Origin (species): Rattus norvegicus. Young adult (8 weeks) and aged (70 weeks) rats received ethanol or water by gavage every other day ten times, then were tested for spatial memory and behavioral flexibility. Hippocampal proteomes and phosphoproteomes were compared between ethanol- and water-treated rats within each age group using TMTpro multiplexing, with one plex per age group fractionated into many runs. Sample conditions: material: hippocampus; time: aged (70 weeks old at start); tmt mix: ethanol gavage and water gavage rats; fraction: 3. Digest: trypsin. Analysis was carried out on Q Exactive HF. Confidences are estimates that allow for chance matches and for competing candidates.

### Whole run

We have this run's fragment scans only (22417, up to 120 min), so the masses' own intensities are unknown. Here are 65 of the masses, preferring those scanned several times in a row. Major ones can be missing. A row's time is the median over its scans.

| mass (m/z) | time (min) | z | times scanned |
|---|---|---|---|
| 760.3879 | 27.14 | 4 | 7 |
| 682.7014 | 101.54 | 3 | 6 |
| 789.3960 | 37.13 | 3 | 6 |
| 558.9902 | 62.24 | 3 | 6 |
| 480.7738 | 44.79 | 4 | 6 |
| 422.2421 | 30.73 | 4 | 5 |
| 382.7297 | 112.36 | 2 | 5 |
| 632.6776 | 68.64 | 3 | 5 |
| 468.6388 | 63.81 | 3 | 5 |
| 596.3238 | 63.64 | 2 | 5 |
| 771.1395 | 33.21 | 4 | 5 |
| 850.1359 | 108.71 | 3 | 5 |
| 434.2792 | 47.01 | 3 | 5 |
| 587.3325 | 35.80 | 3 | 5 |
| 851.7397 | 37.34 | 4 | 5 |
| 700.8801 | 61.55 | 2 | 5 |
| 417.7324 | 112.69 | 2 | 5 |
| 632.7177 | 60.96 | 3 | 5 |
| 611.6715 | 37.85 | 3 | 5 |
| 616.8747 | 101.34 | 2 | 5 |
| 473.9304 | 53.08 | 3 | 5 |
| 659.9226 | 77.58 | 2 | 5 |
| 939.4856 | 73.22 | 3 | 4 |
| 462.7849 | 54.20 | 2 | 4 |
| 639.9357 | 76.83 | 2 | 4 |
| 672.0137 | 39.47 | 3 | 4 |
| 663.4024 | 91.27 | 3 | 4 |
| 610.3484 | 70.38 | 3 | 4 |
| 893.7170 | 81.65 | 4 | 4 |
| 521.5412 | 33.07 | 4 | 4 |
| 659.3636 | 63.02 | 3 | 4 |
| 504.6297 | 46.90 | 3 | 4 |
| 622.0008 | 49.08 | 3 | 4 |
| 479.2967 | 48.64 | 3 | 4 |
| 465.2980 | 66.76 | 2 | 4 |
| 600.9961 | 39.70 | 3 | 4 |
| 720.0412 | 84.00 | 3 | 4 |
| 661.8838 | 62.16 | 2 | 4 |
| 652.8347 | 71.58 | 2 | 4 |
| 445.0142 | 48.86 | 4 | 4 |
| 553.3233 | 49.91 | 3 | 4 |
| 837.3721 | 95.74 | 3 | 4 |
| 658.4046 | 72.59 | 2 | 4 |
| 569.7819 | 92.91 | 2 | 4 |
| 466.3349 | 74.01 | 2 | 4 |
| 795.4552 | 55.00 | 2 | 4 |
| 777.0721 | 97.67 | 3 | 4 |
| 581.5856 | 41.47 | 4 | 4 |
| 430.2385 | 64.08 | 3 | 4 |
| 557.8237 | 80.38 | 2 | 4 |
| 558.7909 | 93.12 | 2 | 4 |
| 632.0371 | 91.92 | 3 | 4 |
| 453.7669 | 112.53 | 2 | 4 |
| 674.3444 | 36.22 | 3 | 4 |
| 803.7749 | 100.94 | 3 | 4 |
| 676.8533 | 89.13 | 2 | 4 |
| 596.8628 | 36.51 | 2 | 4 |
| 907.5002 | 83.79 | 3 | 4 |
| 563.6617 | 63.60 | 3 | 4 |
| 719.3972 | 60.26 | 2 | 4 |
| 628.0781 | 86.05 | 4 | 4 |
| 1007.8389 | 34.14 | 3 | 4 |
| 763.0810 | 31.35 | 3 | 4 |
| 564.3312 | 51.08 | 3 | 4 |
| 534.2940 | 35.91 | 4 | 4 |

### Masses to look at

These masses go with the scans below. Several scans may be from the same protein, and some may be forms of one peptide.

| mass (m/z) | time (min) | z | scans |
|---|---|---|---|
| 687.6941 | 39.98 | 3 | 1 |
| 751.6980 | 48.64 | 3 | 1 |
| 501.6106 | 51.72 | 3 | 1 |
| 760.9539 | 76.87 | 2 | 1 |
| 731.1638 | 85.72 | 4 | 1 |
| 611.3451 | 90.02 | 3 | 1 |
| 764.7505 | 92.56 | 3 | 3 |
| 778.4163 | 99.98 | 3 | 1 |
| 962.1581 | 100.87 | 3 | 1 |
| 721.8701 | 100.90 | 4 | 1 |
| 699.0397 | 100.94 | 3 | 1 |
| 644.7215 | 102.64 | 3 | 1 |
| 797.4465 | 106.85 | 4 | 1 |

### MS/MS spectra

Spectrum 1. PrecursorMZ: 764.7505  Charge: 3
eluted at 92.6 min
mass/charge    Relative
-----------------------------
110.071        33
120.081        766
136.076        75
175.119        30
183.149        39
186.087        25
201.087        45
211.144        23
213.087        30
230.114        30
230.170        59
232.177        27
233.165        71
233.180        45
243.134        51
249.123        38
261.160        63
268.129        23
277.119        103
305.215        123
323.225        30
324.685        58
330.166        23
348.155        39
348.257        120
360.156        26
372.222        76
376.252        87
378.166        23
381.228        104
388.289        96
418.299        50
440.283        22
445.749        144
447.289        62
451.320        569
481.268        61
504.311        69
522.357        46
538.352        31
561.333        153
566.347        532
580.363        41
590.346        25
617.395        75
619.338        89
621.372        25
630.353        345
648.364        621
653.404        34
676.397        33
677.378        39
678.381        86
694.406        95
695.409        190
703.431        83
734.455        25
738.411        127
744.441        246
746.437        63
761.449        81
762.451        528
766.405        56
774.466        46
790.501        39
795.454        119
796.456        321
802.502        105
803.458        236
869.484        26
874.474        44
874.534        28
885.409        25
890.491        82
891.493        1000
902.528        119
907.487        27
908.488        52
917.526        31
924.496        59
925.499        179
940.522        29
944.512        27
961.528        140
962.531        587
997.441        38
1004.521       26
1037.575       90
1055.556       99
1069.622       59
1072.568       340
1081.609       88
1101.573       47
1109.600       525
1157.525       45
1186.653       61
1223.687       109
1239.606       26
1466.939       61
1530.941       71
Call: [TMTpro]-AANSLEAFIFETQDK[TMTpro] - secure, 99%
Marked peaks: 120.081 = Imm-F | 305.215 = whole tag | 330.166 = int. SLE | 348.155 = int. EAF | 348.257 = a1 | 360.156 = int. FET-H2O | 376.252 = b1 | 378.166 = int. FET | 447.289 = b2 | 451.320 = y1 | 561.333 = b3 | 566.347 = y2 | 630.353 = b4-H2O | 648.364 = b4 | 676.397 = y3-H2O | 677.378 = y3-NH3 | 694.406 = y3 | 761.449 = b5 | 766.405 = y10^2 | 795.454 = y4 | 890.491 = b6 | 924.496 = y5 | 961.528 = b7

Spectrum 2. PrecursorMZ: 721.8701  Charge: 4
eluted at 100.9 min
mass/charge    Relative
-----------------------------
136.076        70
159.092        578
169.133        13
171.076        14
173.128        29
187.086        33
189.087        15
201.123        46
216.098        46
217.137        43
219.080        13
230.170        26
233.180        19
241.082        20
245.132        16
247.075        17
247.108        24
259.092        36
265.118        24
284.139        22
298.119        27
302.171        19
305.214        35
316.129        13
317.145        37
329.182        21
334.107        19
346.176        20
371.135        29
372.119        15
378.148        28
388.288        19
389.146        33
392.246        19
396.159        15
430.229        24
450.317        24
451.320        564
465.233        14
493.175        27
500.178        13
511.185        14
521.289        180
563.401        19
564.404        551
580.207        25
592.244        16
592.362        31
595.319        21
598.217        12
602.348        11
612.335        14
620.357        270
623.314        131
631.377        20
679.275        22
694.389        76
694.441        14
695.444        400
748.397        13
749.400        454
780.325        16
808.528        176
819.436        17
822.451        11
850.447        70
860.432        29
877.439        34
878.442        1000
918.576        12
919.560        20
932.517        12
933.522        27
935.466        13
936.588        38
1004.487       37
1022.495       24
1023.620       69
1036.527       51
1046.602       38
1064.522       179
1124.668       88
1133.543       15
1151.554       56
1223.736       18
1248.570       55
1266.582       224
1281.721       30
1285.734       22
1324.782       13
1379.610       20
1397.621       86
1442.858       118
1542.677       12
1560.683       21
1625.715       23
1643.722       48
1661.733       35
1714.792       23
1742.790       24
Call: [TMTpro]-SEVEEWSDMYTVTSQLMLK[TMTpro] - secure, 99%
Marked peaks: 136.076 = Imm-Y | 159.092 = Imm-W | 171.076 = int. TS-H2O | 173.128 = int. TV-CO | 189.087 = int. TS | 201.123 = int. TV | 216.098 = int. SQ | 217.137 = int. LM-CO | 219.080 = int. DM-CO | 241.082 = int. EE-H2O | 245.132 = int. LM | 247.075 = int. DM | 247.108 = int. YT-H2O | 259.092 = int. EE | 265.118 = int. YT | 298.119 = int. EW-H2O | 302.171 = int. TVT | 305.214 = whole tag | 316.129 = int. EW | 317.145 = int. TSQ | 329.182 = int. SQL | 334.107 = int. SDM | 371.135 = int. WSD-H2O | 378.148 = int. MYT-H2O | 389.146 = int. WSD | 392.246 = b1 | 396.159 = int. MYT | 430.229 = int. TSQL | 451.320 = y1 | 465.233 = int. YTVT | 511.185 = int. DMYT | 521.289 = b2 | 564.404 = y2 | 592.362 = a3 | 602.348 = b3-H2O | 620.357 = b3 | 695.444 = y3 | 749.400 = b4 | 808.528 = y4 | 850.447 = a5 | 860.432 = b5-H2O | 878.442 = b5 | 919.560 = y5-NH3 | 936.588 = y5 | 1023.620 = y6 | 1036.527 = a6 | 1064.522 = b6 | 1124.668 = y7 | 1133.543 = b7-H2O | 1151.554 = b7 | 1223.736 = y8 | 1248.570 = b8-H2O | 1266.582 = b8 | 1324.782 = y9 | 1379.610 = b9-H2O | 1397.621 = b9 | 1542.677 = b10-H2O | 1560.683 = b10 | 1643.722 = b11-H2O | 1661.733 = b11 | 1742.790 = b12-H2O

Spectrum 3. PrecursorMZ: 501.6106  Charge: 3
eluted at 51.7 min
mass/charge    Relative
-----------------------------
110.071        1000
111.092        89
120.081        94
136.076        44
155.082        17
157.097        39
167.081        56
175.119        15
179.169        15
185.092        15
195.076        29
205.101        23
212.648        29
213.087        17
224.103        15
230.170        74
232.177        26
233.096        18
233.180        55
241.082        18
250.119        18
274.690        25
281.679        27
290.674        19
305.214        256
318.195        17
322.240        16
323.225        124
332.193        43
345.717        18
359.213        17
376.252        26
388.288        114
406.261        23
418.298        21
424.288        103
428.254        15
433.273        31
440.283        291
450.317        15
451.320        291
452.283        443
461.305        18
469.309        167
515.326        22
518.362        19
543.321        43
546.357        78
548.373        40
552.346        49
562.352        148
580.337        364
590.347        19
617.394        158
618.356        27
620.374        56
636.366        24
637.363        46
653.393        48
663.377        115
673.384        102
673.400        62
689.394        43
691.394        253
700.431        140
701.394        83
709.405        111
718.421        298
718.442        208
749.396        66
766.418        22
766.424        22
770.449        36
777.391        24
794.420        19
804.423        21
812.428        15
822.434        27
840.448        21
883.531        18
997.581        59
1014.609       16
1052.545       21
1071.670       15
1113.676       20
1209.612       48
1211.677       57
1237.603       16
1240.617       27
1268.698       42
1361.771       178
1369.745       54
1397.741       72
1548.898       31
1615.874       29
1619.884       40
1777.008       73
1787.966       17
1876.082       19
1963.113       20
Call: [TMTpro]-FQTMEE[Dehydrated]K[TMTpro] - favoured, 70% or [TMTpro]-FQT[Dehydrated]MEEK[TMTpro] - outside chance, 15%
Too few site-determining ions to place the modification firmly.
Marked peaks (top candidate): 120.081 = Imm-F | 281.679 = y2^2 | 305.214 = whole tag | 424.288 = a1 | 451.320 = y1 | 452.283 = b1 | 552.346 = a2 | 562.352 = y2 | 580.337 = b2 | 653.393 = a3 | 663.377 = b3-H2O | 673.384 = y3-H2O | 691.394 = y3 | 794.420 = b4-H2O | 804.423 = y4-H2O | 812.428 = b4 | 822.434 = y4

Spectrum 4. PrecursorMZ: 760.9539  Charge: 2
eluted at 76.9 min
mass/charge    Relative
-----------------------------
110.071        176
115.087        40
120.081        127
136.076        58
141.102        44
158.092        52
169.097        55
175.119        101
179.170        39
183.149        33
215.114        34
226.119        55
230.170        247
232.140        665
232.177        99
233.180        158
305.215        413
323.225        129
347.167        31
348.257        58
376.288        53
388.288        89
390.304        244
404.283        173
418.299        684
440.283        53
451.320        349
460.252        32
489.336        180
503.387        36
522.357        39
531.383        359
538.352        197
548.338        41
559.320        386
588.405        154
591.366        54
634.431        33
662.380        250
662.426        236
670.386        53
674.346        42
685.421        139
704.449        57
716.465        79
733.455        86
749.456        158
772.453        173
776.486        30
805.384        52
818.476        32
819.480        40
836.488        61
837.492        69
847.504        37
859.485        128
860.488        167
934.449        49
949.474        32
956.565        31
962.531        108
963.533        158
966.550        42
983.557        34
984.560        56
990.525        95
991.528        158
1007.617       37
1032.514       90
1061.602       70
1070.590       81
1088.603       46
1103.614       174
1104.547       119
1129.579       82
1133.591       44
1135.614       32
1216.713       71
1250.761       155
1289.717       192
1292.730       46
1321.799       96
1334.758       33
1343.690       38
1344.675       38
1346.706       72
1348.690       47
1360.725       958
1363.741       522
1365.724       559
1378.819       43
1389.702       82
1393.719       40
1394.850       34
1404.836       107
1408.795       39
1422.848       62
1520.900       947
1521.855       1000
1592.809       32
Call: [TMTpro]-LLMSSFSK[TMTpro] - secure, 99%
Marked peaks: 120.081 = Imm-F | 305.215 = whole tag | 390.304 = a1 | 418.299 = b1 | 451.320 = y1 | 503.387 = a2 | 531.383 = b2 | 538.352 = y2 | 634.431 = a3 | 662.426 = b3 | 685.421 = y3 | 749.456 = b4 | 772.453 = y4 | 818.476 = b5-H2O | 836.488 = b5 | 859.485 = y5 | 983.557 = b6 | 990.525 = y6 | 1070.590 = b7 | 1103.614 = y7 | 1520.900 = precursor
Another precursor seems to contribute: [TMTpro]-LAVQMDVLDGR (2+), giving 175.119 = y1 | 232.140 = y2 | 347.167 = y3 | 460.252 = y4 | 489.336 = b2 | 559.320 = y5 | 588.405 = b3 | 674.346 = y6 | 716.465 = b4 | 805.384 = y7 | 847.504 = b5 | 962.531 = b6 | 1032.514 = y9 | 1061.602 = b7 | 1289.717 = b9

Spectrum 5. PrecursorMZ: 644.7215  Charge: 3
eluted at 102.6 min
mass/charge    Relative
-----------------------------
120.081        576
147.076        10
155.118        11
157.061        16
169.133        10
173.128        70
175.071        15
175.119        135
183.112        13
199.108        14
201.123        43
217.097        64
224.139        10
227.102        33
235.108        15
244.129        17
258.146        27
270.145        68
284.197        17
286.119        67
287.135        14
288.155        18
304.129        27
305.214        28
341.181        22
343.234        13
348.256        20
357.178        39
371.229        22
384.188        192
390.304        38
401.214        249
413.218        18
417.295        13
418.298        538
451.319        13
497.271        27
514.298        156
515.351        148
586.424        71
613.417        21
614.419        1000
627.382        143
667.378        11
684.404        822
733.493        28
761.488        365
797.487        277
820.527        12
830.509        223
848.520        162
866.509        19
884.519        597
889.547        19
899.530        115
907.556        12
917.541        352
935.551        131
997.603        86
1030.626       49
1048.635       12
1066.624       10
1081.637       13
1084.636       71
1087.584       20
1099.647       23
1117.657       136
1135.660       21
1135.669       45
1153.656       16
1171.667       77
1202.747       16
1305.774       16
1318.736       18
Call: [TMTpro]-LPVFSSLSLGLLPER - secure, 99%
Marked peaks: 120.081 = Imm-F | 147.076 = int. SS-CO | 157.061 = int. SS-H2O | 173.128 = int. SL-CO | 175.071 = int. SS | 175.119 = y1 | 183.112 = int. SL-H2O | 199.108 = int. PE-CO | 201.123 = int. SL | 217.097 = int. FS-H2O | 227.102 = int. PE | 235.108 = int. FS | 258.146 = int. SLG | 270.145 = int. SSL-H2O | 284.197 = int. LGL | 287.135 = y2-NH3 | 288.155 = int. SSL | 305.214 = whole tag | 371.229 = int. LSLG | 384.188 = y3-NH3 | 390.304 = a1 | 401.214 = y3 | 418.298 = b1 | 497.271 = y4-NH3 | 514.298 = y4 | 515.351 = b2 | 586.424 = a3 | 614.419 = b3 | 627.382 = y5 | 667.378 = y6-NH3 | 684.404 = y6 | 733.493 = a4 | 761.488 = b4 | 797.487 = y7 | 820.527 = a5 | 830.509 = b5-H2O | 848.520 = b5 | 866.509 = y8-H2O | 884.519 = y8 | 907.556 = a6 | 917.541 = b6-H2O | 935.551 = b6 | 997.603 = y9 | 1030.626 = b7-H2O | 1048.635 = b7 | 1066.624 = y10-H2O | 1084.636 = y10 | 1117.657 = b8-H2O | 1135.669 = b8 | 1153.656 = y11-H2O | 1171.667 = y11 | 1305.774 = b10 | 1318.736 = y12

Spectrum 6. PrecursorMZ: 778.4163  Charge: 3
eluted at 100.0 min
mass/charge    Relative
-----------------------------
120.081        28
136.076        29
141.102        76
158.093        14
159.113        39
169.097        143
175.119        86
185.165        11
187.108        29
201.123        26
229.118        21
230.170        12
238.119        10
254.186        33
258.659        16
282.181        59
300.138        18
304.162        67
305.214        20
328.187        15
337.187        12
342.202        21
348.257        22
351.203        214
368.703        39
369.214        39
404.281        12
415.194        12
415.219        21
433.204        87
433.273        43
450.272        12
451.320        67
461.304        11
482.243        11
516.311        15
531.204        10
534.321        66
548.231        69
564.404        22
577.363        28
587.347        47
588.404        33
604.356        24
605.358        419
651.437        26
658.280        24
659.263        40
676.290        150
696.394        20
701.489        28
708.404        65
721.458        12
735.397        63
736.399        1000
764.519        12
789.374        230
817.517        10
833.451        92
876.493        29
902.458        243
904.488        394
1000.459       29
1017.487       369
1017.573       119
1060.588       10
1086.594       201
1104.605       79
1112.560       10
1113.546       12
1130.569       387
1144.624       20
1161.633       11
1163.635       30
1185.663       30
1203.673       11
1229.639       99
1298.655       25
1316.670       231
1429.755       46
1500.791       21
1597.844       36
Call: [TMTpro]-QTAMPAISVLDLLQDEER - secure, 99%
Marked peaks: 141.102 = int. PA-CO | 158.093 = y1-NH3 | 159.113 = int. SV-CO | 169.097 = int. PA | 175.119 = y1 | 187.108 = int. SV | 201.123 = int. IS | 229.118 = int. LD | 282.181 = int. PAI | 300.138 = int. AMP | 304.162 = y2 | 305.214 = whole tag | 328.187 = int. VLD | 342.202 = int. LDL | 369.214 = int. PAIS | 415.194 = y3-H2O | 415.219 = int. SVLD | 433.204 = y3 | 433.273 = b1 | 516.311 = b2-H2O | 531.204 = y4-NH3 | 534.321 = b2 | 548.231 = y4 | 577.363 = a3 | 587.347 = b3-H2O | 605.358 = b3 | 658.280 = y5-H2O | 659.263 = y5-NH3 | 676.290 = y5 | 708.404 = a4 | 736.399 = b4 | 789.374 = y6 | 833.451 = b5 | 876.493 = a6 | 902.458 = y7 | 904.488 = b6 | 1000.459 = y8-NH3 | 1017.487 = y8 | 1017.573 = b7 | 1086.594 = b8-H2O | 1104.605 = b8 | 1112.560 = y9-H2O | 1113.546 = y9-NH3 | 1130.569 = y9 | 1185.663 = b9-H2O | 1203.673 = b9 | 1229.639 = y10 | 1298.655 = y11-H2O | 1316.670 = y11 | 1429.755 = y12 | 1500.791 = y13 | 1597.844 = y14

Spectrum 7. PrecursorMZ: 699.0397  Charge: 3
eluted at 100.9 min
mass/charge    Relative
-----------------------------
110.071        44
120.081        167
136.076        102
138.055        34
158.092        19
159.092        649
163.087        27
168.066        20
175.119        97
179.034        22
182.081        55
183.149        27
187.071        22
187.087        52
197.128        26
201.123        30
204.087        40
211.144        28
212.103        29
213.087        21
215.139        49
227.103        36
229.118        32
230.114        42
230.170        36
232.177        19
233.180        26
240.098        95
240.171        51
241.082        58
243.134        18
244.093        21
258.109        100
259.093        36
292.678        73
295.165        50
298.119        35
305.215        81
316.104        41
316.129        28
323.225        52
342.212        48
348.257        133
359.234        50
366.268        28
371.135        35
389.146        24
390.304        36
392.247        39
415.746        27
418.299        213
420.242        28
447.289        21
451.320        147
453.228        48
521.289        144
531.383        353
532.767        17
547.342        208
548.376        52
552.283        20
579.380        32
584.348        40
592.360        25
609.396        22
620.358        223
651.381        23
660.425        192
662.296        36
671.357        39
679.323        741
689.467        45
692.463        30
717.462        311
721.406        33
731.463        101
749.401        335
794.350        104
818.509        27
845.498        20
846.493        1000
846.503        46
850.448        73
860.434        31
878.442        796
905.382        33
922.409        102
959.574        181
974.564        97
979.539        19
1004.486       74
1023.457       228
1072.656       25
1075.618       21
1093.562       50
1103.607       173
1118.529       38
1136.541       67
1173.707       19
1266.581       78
Call: [TMTpro]-LELADLLTQDPEMFR - secure, 99%
Marked peaks: 120.081 = Imm-F | 158.092 = y1-NH3 | 175.119 = y1 | 305.215 = whole tag | 390.304 = a1 | 418.299 = b1 | 453.228 = y3 | 547.342 = b2 | 660.425 = b3 | 662.296 = y5-NH3 | 679.323 = y5 | 731.463 = b4 | 794.350 = y6 | 846.493 = b5 | 905.382 = y7-NH3 | 922.409 = y7 | 959.574 = b6 | 1023.457 = y8 | 1072.656 = b7 | 1118.529 = y9-H2O | 1136.541 = y9 | 1173.707 = b8

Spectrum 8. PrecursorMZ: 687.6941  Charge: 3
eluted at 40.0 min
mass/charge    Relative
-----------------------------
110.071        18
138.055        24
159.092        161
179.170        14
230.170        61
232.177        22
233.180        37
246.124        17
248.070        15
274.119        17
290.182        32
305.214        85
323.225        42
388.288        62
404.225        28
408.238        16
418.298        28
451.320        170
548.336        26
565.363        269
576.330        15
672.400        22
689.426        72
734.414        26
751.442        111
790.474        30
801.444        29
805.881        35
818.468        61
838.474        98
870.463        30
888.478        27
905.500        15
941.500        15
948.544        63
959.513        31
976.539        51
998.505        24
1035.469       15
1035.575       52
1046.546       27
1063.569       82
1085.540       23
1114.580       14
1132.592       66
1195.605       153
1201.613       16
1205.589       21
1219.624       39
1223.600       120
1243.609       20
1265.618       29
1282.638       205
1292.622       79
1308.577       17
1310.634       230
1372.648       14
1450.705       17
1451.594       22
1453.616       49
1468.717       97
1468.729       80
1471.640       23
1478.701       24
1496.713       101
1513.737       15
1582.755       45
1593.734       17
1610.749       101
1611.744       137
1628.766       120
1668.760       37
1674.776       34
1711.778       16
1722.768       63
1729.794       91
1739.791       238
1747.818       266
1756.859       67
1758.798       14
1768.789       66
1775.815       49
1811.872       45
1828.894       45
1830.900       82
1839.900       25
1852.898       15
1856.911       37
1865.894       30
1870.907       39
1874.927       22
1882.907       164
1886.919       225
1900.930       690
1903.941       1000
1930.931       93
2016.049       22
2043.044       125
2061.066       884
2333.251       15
Call: [TMTpro]-IRDESASC[Carbamidomethyl]SWNK[TMTpro] - secure, 99%
Marked peaks: 159.092 = Imm-W | 305.214 = whole tag | 418.298 = b1 | 451.320 = y1 | 548.336 = y2-NH3 | 565.363 = y2 | 672.400 = b3-NH3 | 689.426 = b3 | 734.414 = y3-NH3 | 751.442 = y3 | 790.474 = a4 | 801.444 = b4-NH3 | 805.881 = b11^2 | 818.468 = b4 | 838.474 = y4 | 888.478 = b5-NH3 | 905.500 = b5 | 948.544 = a6 | 959.513 = b6-NH3 | 976.539 = b6 | 998.505 = y5 | 1035.575 = a7 | 1046.546 = b7-NH3 | 1063.569 = b7 | 1085.540 = y6 | 1195.605 = a8 | 1205.589 = b8-H2O | 1223.600 = b8 | 1243.609 = y8 | 1282.638 = a9 | 1292.622 = b9-H2O | 1310.634 = b9 | 1372.648 = y9 | 1468.717 = a10 | 1478.701 = b10-H2O | 1496.713 = b10 | 1582.755 = a11 | 1593.734 = b11-NH3 | 1610.749 = b11 | 1611.744 = b11 13C | 2061.066 = precursor

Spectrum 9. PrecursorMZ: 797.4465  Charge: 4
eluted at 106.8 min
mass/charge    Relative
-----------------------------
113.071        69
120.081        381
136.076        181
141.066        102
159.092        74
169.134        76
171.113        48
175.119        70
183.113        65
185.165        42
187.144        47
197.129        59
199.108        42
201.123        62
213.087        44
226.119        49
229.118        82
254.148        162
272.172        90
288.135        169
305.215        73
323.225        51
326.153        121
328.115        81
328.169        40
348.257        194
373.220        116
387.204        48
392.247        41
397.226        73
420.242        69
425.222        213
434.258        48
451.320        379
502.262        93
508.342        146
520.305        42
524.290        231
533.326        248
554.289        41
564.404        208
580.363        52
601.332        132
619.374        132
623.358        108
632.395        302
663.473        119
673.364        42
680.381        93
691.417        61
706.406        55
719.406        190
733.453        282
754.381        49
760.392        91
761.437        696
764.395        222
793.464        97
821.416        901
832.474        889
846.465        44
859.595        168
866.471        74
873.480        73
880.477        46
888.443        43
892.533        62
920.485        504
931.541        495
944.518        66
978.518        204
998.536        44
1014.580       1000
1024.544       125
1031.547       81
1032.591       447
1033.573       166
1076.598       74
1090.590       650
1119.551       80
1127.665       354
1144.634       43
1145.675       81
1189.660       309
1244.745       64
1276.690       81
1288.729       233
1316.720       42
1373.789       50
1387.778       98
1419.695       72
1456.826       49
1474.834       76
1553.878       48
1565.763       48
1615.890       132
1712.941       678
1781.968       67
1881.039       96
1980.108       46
Call: [TMTpro]-EVVEAVTIVETPPMVVVGIVGYVETPR - secure, 99%
Marked peaks: 136.076 = Imm-Y | 171.113 = int. AV | 175.119 = y1 | 183.113 = int. VT-H2O | 199.108 = int. TP | 201.123 = int. VT | 229.118 = int. VE | 272.172 = y2 | 305.215 = whole tag | 326.153 = int. PPM | 328.169 = int. PMV | 373.220 = y3 | 425.222 = int. PPMV | 434.258 = b1 | 502.262 = y4 | 524.290 = int. PPMVV | 533.326 = b2 | 601.332 = y5 | 623.358 = int. PPMVVV | 632.395 = b3 | 761.437 = b4 | 764.395 = y6 | 821.416 = y7 | 832.474 = b5 | 920.485 = y8 | 931.541 = b6 | 1014.580 = b7-H2O | 1032.591 = b7 | 1033.573 = y9 | 1090.590 = y10 | 1127.665 = b8-H2O | 1145.675 = b8 | 1189.660 = y11 | 1244.745 = b9 | 1288.729 = y12 | 1373.789 = b10 | 1456.826 = b11-H2O | 1474.834 = b11 | 1553.878 = b12-H2O | 1615.890 = y15 | 1712.941 = y16 | 1781.968 = b14-H2O | 1881.039 = b15-H2O | 1980.108 = b16-H2O

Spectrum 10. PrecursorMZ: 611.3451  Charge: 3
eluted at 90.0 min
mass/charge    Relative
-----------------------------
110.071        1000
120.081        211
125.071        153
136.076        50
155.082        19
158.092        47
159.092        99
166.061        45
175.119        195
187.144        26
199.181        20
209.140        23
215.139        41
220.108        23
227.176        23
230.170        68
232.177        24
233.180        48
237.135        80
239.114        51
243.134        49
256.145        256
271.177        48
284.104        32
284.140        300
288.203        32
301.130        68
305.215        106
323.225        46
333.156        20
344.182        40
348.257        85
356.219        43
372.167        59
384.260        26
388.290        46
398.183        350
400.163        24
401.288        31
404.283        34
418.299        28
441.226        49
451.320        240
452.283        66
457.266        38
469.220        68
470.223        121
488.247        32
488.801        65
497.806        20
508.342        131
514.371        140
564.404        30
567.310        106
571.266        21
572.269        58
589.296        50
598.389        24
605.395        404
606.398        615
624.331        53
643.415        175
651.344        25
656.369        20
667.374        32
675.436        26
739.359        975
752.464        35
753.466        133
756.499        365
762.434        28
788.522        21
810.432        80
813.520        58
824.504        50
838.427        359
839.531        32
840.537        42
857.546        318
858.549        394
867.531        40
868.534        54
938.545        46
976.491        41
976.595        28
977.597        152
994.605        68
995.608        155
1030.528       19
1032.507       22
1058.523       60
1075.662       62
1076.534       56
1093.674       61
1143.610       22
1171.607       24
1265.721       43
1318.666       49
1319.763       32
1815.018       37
Call: [TMTpro]-FDGDVHTLELLLR - secure, 99%
Marked peaks: 110.071 = Imm-H | 120.081 = Imm-F | 158.092 = y1-NH3 | 175.119 = y1 | 187.144 = int. TL-CO | 199.181 = int. LL-CO | 209.140 = int. VH-CO | 215.139 = int. TL | 227.176 = int. LL | 237.135 = int. VH | 239.114 = int. HT | 243.134 = int. LE | 271.177 = y2-NH3 | 288.203 = y2 | 305.215 = whole tag | 344.182 = int. TLE | 356.219 = int. LEL | 384.260 = y3-NH3 | 401.288 = y3 | 452.283 = b1 | 457.266 = int. TLEL | 488.247 = b6^2 | 488.801 = y8-H2O^2 | 497.806 = y8^2 | 514.371 = y4 | 567.310 = b2 | 624.331 = b3 | 643.415 = y5 | 739.359 = b4 | 756.499 = y6 | 810.432 = a5 | 838.427 = b5 | 839.531 = y7-H2O | 857.546 = y7 | 976.595 = y8-H2O | 994.605 = y8 | 1058.523 = b7-H2O | 1075.662 = y9-H2O | 1076.534 = b7 | 1093.674 = y9 | 1171.607 = b8-H2O | 1265.721 = y11 | 1318.666 = b9

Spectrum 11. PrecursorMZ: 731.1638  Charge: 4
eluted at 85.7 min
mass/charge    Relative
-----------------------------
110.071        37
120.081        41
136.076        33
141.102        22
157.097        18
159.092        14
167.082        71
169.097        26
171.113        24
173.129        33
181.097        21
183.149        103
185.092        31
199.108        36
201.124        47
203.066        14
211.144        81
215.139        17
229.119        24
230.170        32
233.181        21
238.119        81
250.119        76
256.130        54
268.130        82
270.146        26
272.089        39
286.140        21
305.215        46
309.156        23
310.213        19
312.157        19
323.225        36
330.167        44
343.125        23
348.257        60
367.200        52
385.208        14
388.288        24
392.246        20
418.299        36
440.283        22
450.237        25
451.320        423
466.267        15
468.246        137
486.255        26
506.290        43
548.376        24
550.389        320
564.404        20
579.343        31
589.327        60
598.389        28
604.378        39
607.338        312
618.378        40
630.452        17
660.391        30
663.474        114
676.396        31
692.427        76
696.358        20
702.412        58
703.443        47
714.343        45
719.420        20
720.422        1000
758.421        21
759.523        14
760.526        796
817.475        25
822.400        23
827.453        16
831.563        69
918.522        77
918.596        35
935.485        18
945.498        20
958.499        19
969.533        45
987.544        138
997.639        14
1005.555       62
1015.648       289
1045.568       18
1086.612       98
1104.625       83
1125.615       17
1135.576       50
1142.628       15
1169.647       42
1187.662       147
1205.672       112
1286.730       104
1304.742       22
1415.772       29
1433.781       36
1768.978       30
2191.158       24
Call: [TMTpro]-SNTLPTSVTVEISDSAPSAPLVK[TMTpro] - secure, 99%
Marked peaks: 141.102 = int. AP-CO | 157.097 = int. PS-CO | 167.082 = int. PS-H2O | 169.097 = int. AP | 171.113 = int. PT-CO | 173.129 = int. VT-CO | 181.097 = int. PT-H2O | 183.149 = int. LP-CO | 185.092 = int. PS | 199.108 = int. PT | 201.124 = int. VT | 203.066 = int. SD | 211.144 = int. LP | 215.139 = int. TL | 229.119 = int. VE | 238.119 = int. SAP-H2O | 256.130 = int. SAP | 268.130 = int. PTS-H2O | 286.140 = int. PTS | 305.215 = whole tag | 310.213 = int. PLV | 312.157 = int. TVE-H2O | 330.167 = int. TVE | 385.208 = int. PTSV | 392.246 = b1 | 451.320 = y1 | 466.267 = int. PSAPL | 486.255 = int. PTSVT | 506.290 = b2 | 550.389 = y2 | 579.343 = a3 | 589.327 = b3-H2O | 607.338 = b3 | 663.474 = y3 | 692.427 = a4 | 702.412 = b4-H2O | 720.422 = b4 | 760.526 = y4 | 817.475 = b5 | 831.563 = y5 | 918.522 = b6 | 918.596 = y6 | 987.544 = b7-H2O | 997.639 = y7-H2O | 1005.555 = b7 | 1015.648 = y7 | 1086.612 = b8-H2O | 1104.625 = b8 | 1187.662 = b9-H2O | 1205.672 = b9 | 1286.730 = b10-H2O | 1304.742 = b10 | 1415.772 = b11-H2O | 1433.781 = b11

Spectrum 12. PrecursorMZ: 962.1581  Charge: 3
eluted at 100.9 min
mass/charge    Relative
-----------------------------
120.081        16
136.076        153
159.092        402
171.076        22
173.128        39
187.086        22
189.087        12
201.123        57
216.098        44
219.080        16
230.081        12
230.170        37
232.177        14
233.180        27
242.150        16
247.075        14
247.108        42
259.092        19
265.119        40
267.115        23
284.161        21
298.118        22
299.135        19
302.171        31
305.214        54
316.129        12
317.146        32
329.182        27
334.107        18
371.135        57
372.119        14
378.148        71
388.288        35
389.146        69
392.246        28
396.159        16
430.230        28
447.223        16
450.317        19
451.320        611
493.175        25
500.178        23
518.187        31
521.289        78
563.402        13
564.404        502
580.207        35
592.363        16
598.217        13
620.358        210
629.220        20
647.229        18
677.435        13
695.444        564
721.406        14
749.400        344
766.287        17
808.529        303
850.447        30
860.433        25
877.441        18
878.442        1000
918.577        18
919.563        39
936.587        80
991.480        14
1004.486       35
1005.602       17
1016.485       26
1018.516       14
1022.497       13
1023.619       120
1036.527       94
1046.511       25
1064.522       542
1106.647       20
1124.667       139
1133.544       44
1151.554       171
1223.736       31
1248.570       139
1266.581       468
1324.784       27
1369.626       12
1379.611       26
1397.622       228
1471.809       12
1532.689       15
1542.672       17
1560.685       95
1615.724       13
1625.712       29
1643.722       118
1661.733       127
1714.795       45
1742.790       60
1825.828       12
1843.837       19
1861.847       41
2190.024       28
The same neutral mass as scan 2, in a different charge state and at about the same time. The peaks in common include that scan's y2, y3, y4, y5, y6, y7, y8 and y9.
Call: [TMTpro]-SEVEEWSDMYTVTSQLMLK[TMTpro] - secure, 99%
Marked peaks: 136.076 = Imm-Y | 159.092 = Imm-W | 171.076 = int. TS-H2O | 173.128 = int. TV-CO | 189.087 = int. TS | 201.123 = int. TV | 216.098 = int. SQ | 219.080 = int. DM-CO | 242.150 = int. QL | 247.075 = int. DM | 247.108 = int. YT-H2O | 259.092 = int. EE | 265.119 = int. YT | 284.161 = int. TVT-H2O | 298.118 = int. EW-H2O | 299.135 = int. TSQ-H2O | 302.171 = int. TVT | 305.214 = whole tag | 316.129 = int. EW | 317.146 = int. TSQ | 329.182 = int. SQL | 334.107 = int. SDM | 371.135 = int. WSD-H2O | 378.148 = int. MYT-H2O | 389.146 = int. WSD | 392.246 = b1 | 396.159 = int. MYT | 430.230 = int. TSQL | 451.320 = y1 | 518.187 = int. EWSD | 521.289 = b2 | 564.404 = y2 | 592.363 = a3 | 620.358 = b3 | 677.435 = y3-H2O | 695.444 = y3 | 721.406 = a4 | 749.400 = b4 | 808.529 = y4 | 850.447 = a5 | 860.433 = b5-H2O | 878.442 = b5 | 919.563 = y5-NH3 | 936.587 = y5 | 1005.602 = y6-H2O | 1023.619 = y6 | 1036.527 = a6 | 1046.511 = b6-H2O | 1064.522 = b6 | 1106.647 = y7-H2O | 1124.667 = y7 | 1133.544 = b7-H2O | 1151.554 = b7 | 1223.736 = y8 | 1248.570 = b8-H2O | 1266.581 = b8 | 1324.784 = y9 | 1369.626 = a9 | 1379.611 = b9-H2O | 1397.622 = b9 | 1532.689 = a10 | 1542.672 = b10-H2O | 1560.685 = b10 | 1643.722 = b11-H2O | 1661.733 = b11 | 1742.790 = b12-H2O | 1843.837 = b13-H2O | 1861.847 = b13 | 2190.024 = b16

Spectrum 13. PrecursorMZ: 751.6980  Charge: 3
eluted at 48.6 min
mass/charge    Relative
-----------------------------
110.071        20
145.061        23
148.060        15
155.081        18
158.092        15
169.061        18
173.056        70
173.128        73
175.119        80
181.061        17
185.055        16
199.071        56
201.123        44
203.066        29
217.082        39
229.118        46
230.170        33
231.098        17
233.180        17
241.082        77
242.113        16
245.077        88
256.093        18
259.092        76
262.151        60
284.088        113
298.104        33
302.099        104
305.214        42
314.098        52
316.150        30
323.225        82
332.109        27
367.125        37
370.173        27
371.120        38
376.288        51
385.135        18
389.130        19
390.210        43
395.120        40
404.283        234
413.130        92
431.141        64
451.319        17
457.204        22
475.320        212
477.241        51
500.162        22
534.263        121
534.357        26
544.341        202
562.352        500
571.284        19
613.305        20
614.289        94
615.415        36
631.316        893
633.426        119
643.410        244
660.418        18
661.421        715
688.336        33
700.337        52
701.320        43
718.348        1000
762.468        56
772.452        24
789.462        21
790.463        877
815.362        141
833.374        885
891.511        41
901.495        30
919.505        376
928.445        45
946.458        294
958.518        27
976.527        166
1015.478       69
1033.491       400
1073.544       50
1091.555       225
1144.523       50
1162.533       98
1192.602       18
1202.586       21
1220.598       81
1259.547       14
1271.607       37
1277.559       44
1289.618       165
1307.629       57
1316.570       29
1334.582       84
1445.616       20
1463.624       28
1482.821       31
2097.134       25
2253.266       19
Call: [TMTpro]-VASVEEGDESLDSPGSQSR - secure, 99%
Marked peaks: 145.061 = int. GS | 155.081 = int. PG | 158.092 = y1-NH3 | 173.056 = int. GD | 173.128 = int. SL-CO | 175.119 = y1 | 185.055 = int. DS-H2O | 199.071 = int. ES-H2O | 201.123 = int. SL | 203.066 = int. DS | 217.082 = int. ES | 229.118 = int. VE | 231.098 = int. EE-CO | 241.082 = int. EE-H2O | 242.113 = int. SPG | 245.077 = int. DE | 259.092 = int. EE | 262.151 = y2 | 284.088 = int. EGD-H2O | 302.099 = int. EGD | 305.214 = whole tag | 314.098 = int. DES-H2O | 316.150 = int. SVE | 332.109 = int. DES | 370.173 = int. PGSQ | 376.288 = a1 | 389.130 = int. GDES | 390.210 = y3 | 404.283 = b1 | 431.141 = int. EEGD | 457.204 = int. PGSQS | 475.320 = b2 | 477.241 = y4 | 534.263 = y5 | 534.357 = a3 | 544.341 = b3-H2O | 562.352 = b3 | 613.305 = y6-H2O | 614.289 = y6-NH3 | 631.316 = y6 | 633.426 = a4 | 643.410 = b4-H2O | 661.421 = b4 | 700.337 = y7-H2O | 701.320 = y7-NH3 | 718.348 = y7 | 762.468 = a5 | 772.452 = b5-H2O | 790.463 = b5 | 815.362 = y8-H2O | 833.374 = y8 | 891.511 = a6 | 901.495 = b6-H2O | 919.505 = b6 | 928.445 = y9-H2O | 946.458 = y9 | 958.518 = b7-H2O | 976.527 = b7 | 1015.478 = y10-H2O | 1033.491 = y10 | 1073.544 = b8-H2O | 1091.555 = b8 | 1144.523 = y11-H2O | 1162.533 = y11 | 1192.602 = a9 | 1202.586 = b9-H2O | 1220.598 = b9 | 1259.547 = y12-H2O | 1277.559 = y12 | 1289.618 = b10-H2O | 1307.629 = b10 | 1316.570 = y13-H2O | 1334.582 = y13 | 1445.616 = y14-H2O | 1463.624 = y14

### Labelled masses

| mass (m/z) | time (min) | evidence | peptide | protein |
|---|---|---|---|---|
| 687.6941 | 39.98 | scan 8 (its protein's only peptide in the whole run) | [TMTpro]-IRDESASC[Carbamidomethyl]SWNK[TMTpro] | Xylb (rests on one peptide) |
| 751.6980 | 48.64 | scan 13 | [TMTpro]-VASVEEGDESLDSPGSQSR | Plch2 |
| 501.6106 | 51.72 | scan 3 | [TMTpro]-FQTMEE[Dehydrated]K[TMTpro] (site uncertain) | Rpl3 |
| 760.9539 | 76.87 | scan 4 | [TMTpro]-LLMSSFSK[TMTpro] | Plch2 |
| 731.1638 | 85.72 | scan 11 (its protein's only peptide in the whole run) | [TMTpro]-SNTLPTSVTVEISDSAPSAPLVK[TMTpro] | Cracd (rests on one peptide) |
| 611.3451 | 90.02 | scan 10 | [TMTpro]-FDGDVHTLELLLR | Adck5 |
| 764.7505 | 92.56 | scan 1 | [TMTpro]-AANSLEAFIFETQDK[TMTpro] | Hyou1 |
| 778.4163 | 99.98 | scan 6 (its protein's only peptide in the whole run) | [TMTpro]-QTAMPAISVLDLLQDEER | Afadin (A6KS85) (rests on one peptide) |
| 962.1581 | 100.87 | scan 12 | [TMTpro]-SEVEEWSDMYTVTSQLMLK[TMTpro] | Cadm1 |
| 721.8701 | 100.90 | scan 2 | [TMTpro]-SEVEEWSDMYTVTSQLMLK[TMTpro] | Cadm1 |
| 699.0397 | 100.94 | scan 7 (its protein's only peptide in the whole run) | [TMTpro]-LELADLLTQDPEMFR | Ube2l6 (rests on one peptide) |
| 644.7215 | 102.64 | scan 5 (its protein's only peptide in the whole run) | [TMTpro]-LPVFSSLSLGLLPER | Fam171a1 (rests on one peptide) |
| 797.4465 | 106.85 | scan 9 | [TMTpro]-EVVEAVTIVETPPMVVVGIVGYVETPR | Rpl3 |

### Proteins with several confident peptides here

- Scans 3 and 9: 2 peptides of Large ribosomal subunit protein uL3 (Rpl3, P21531). These scans cover residues 71-97 and 379-385 of its 403 residues.
- Scans 4 and 13: 2 peptides of Phosphoinositide phospholipase C (Plch2, A0A8I6GLE1). These scans cover residues 725-732 and 743-761 of its 1570 residues.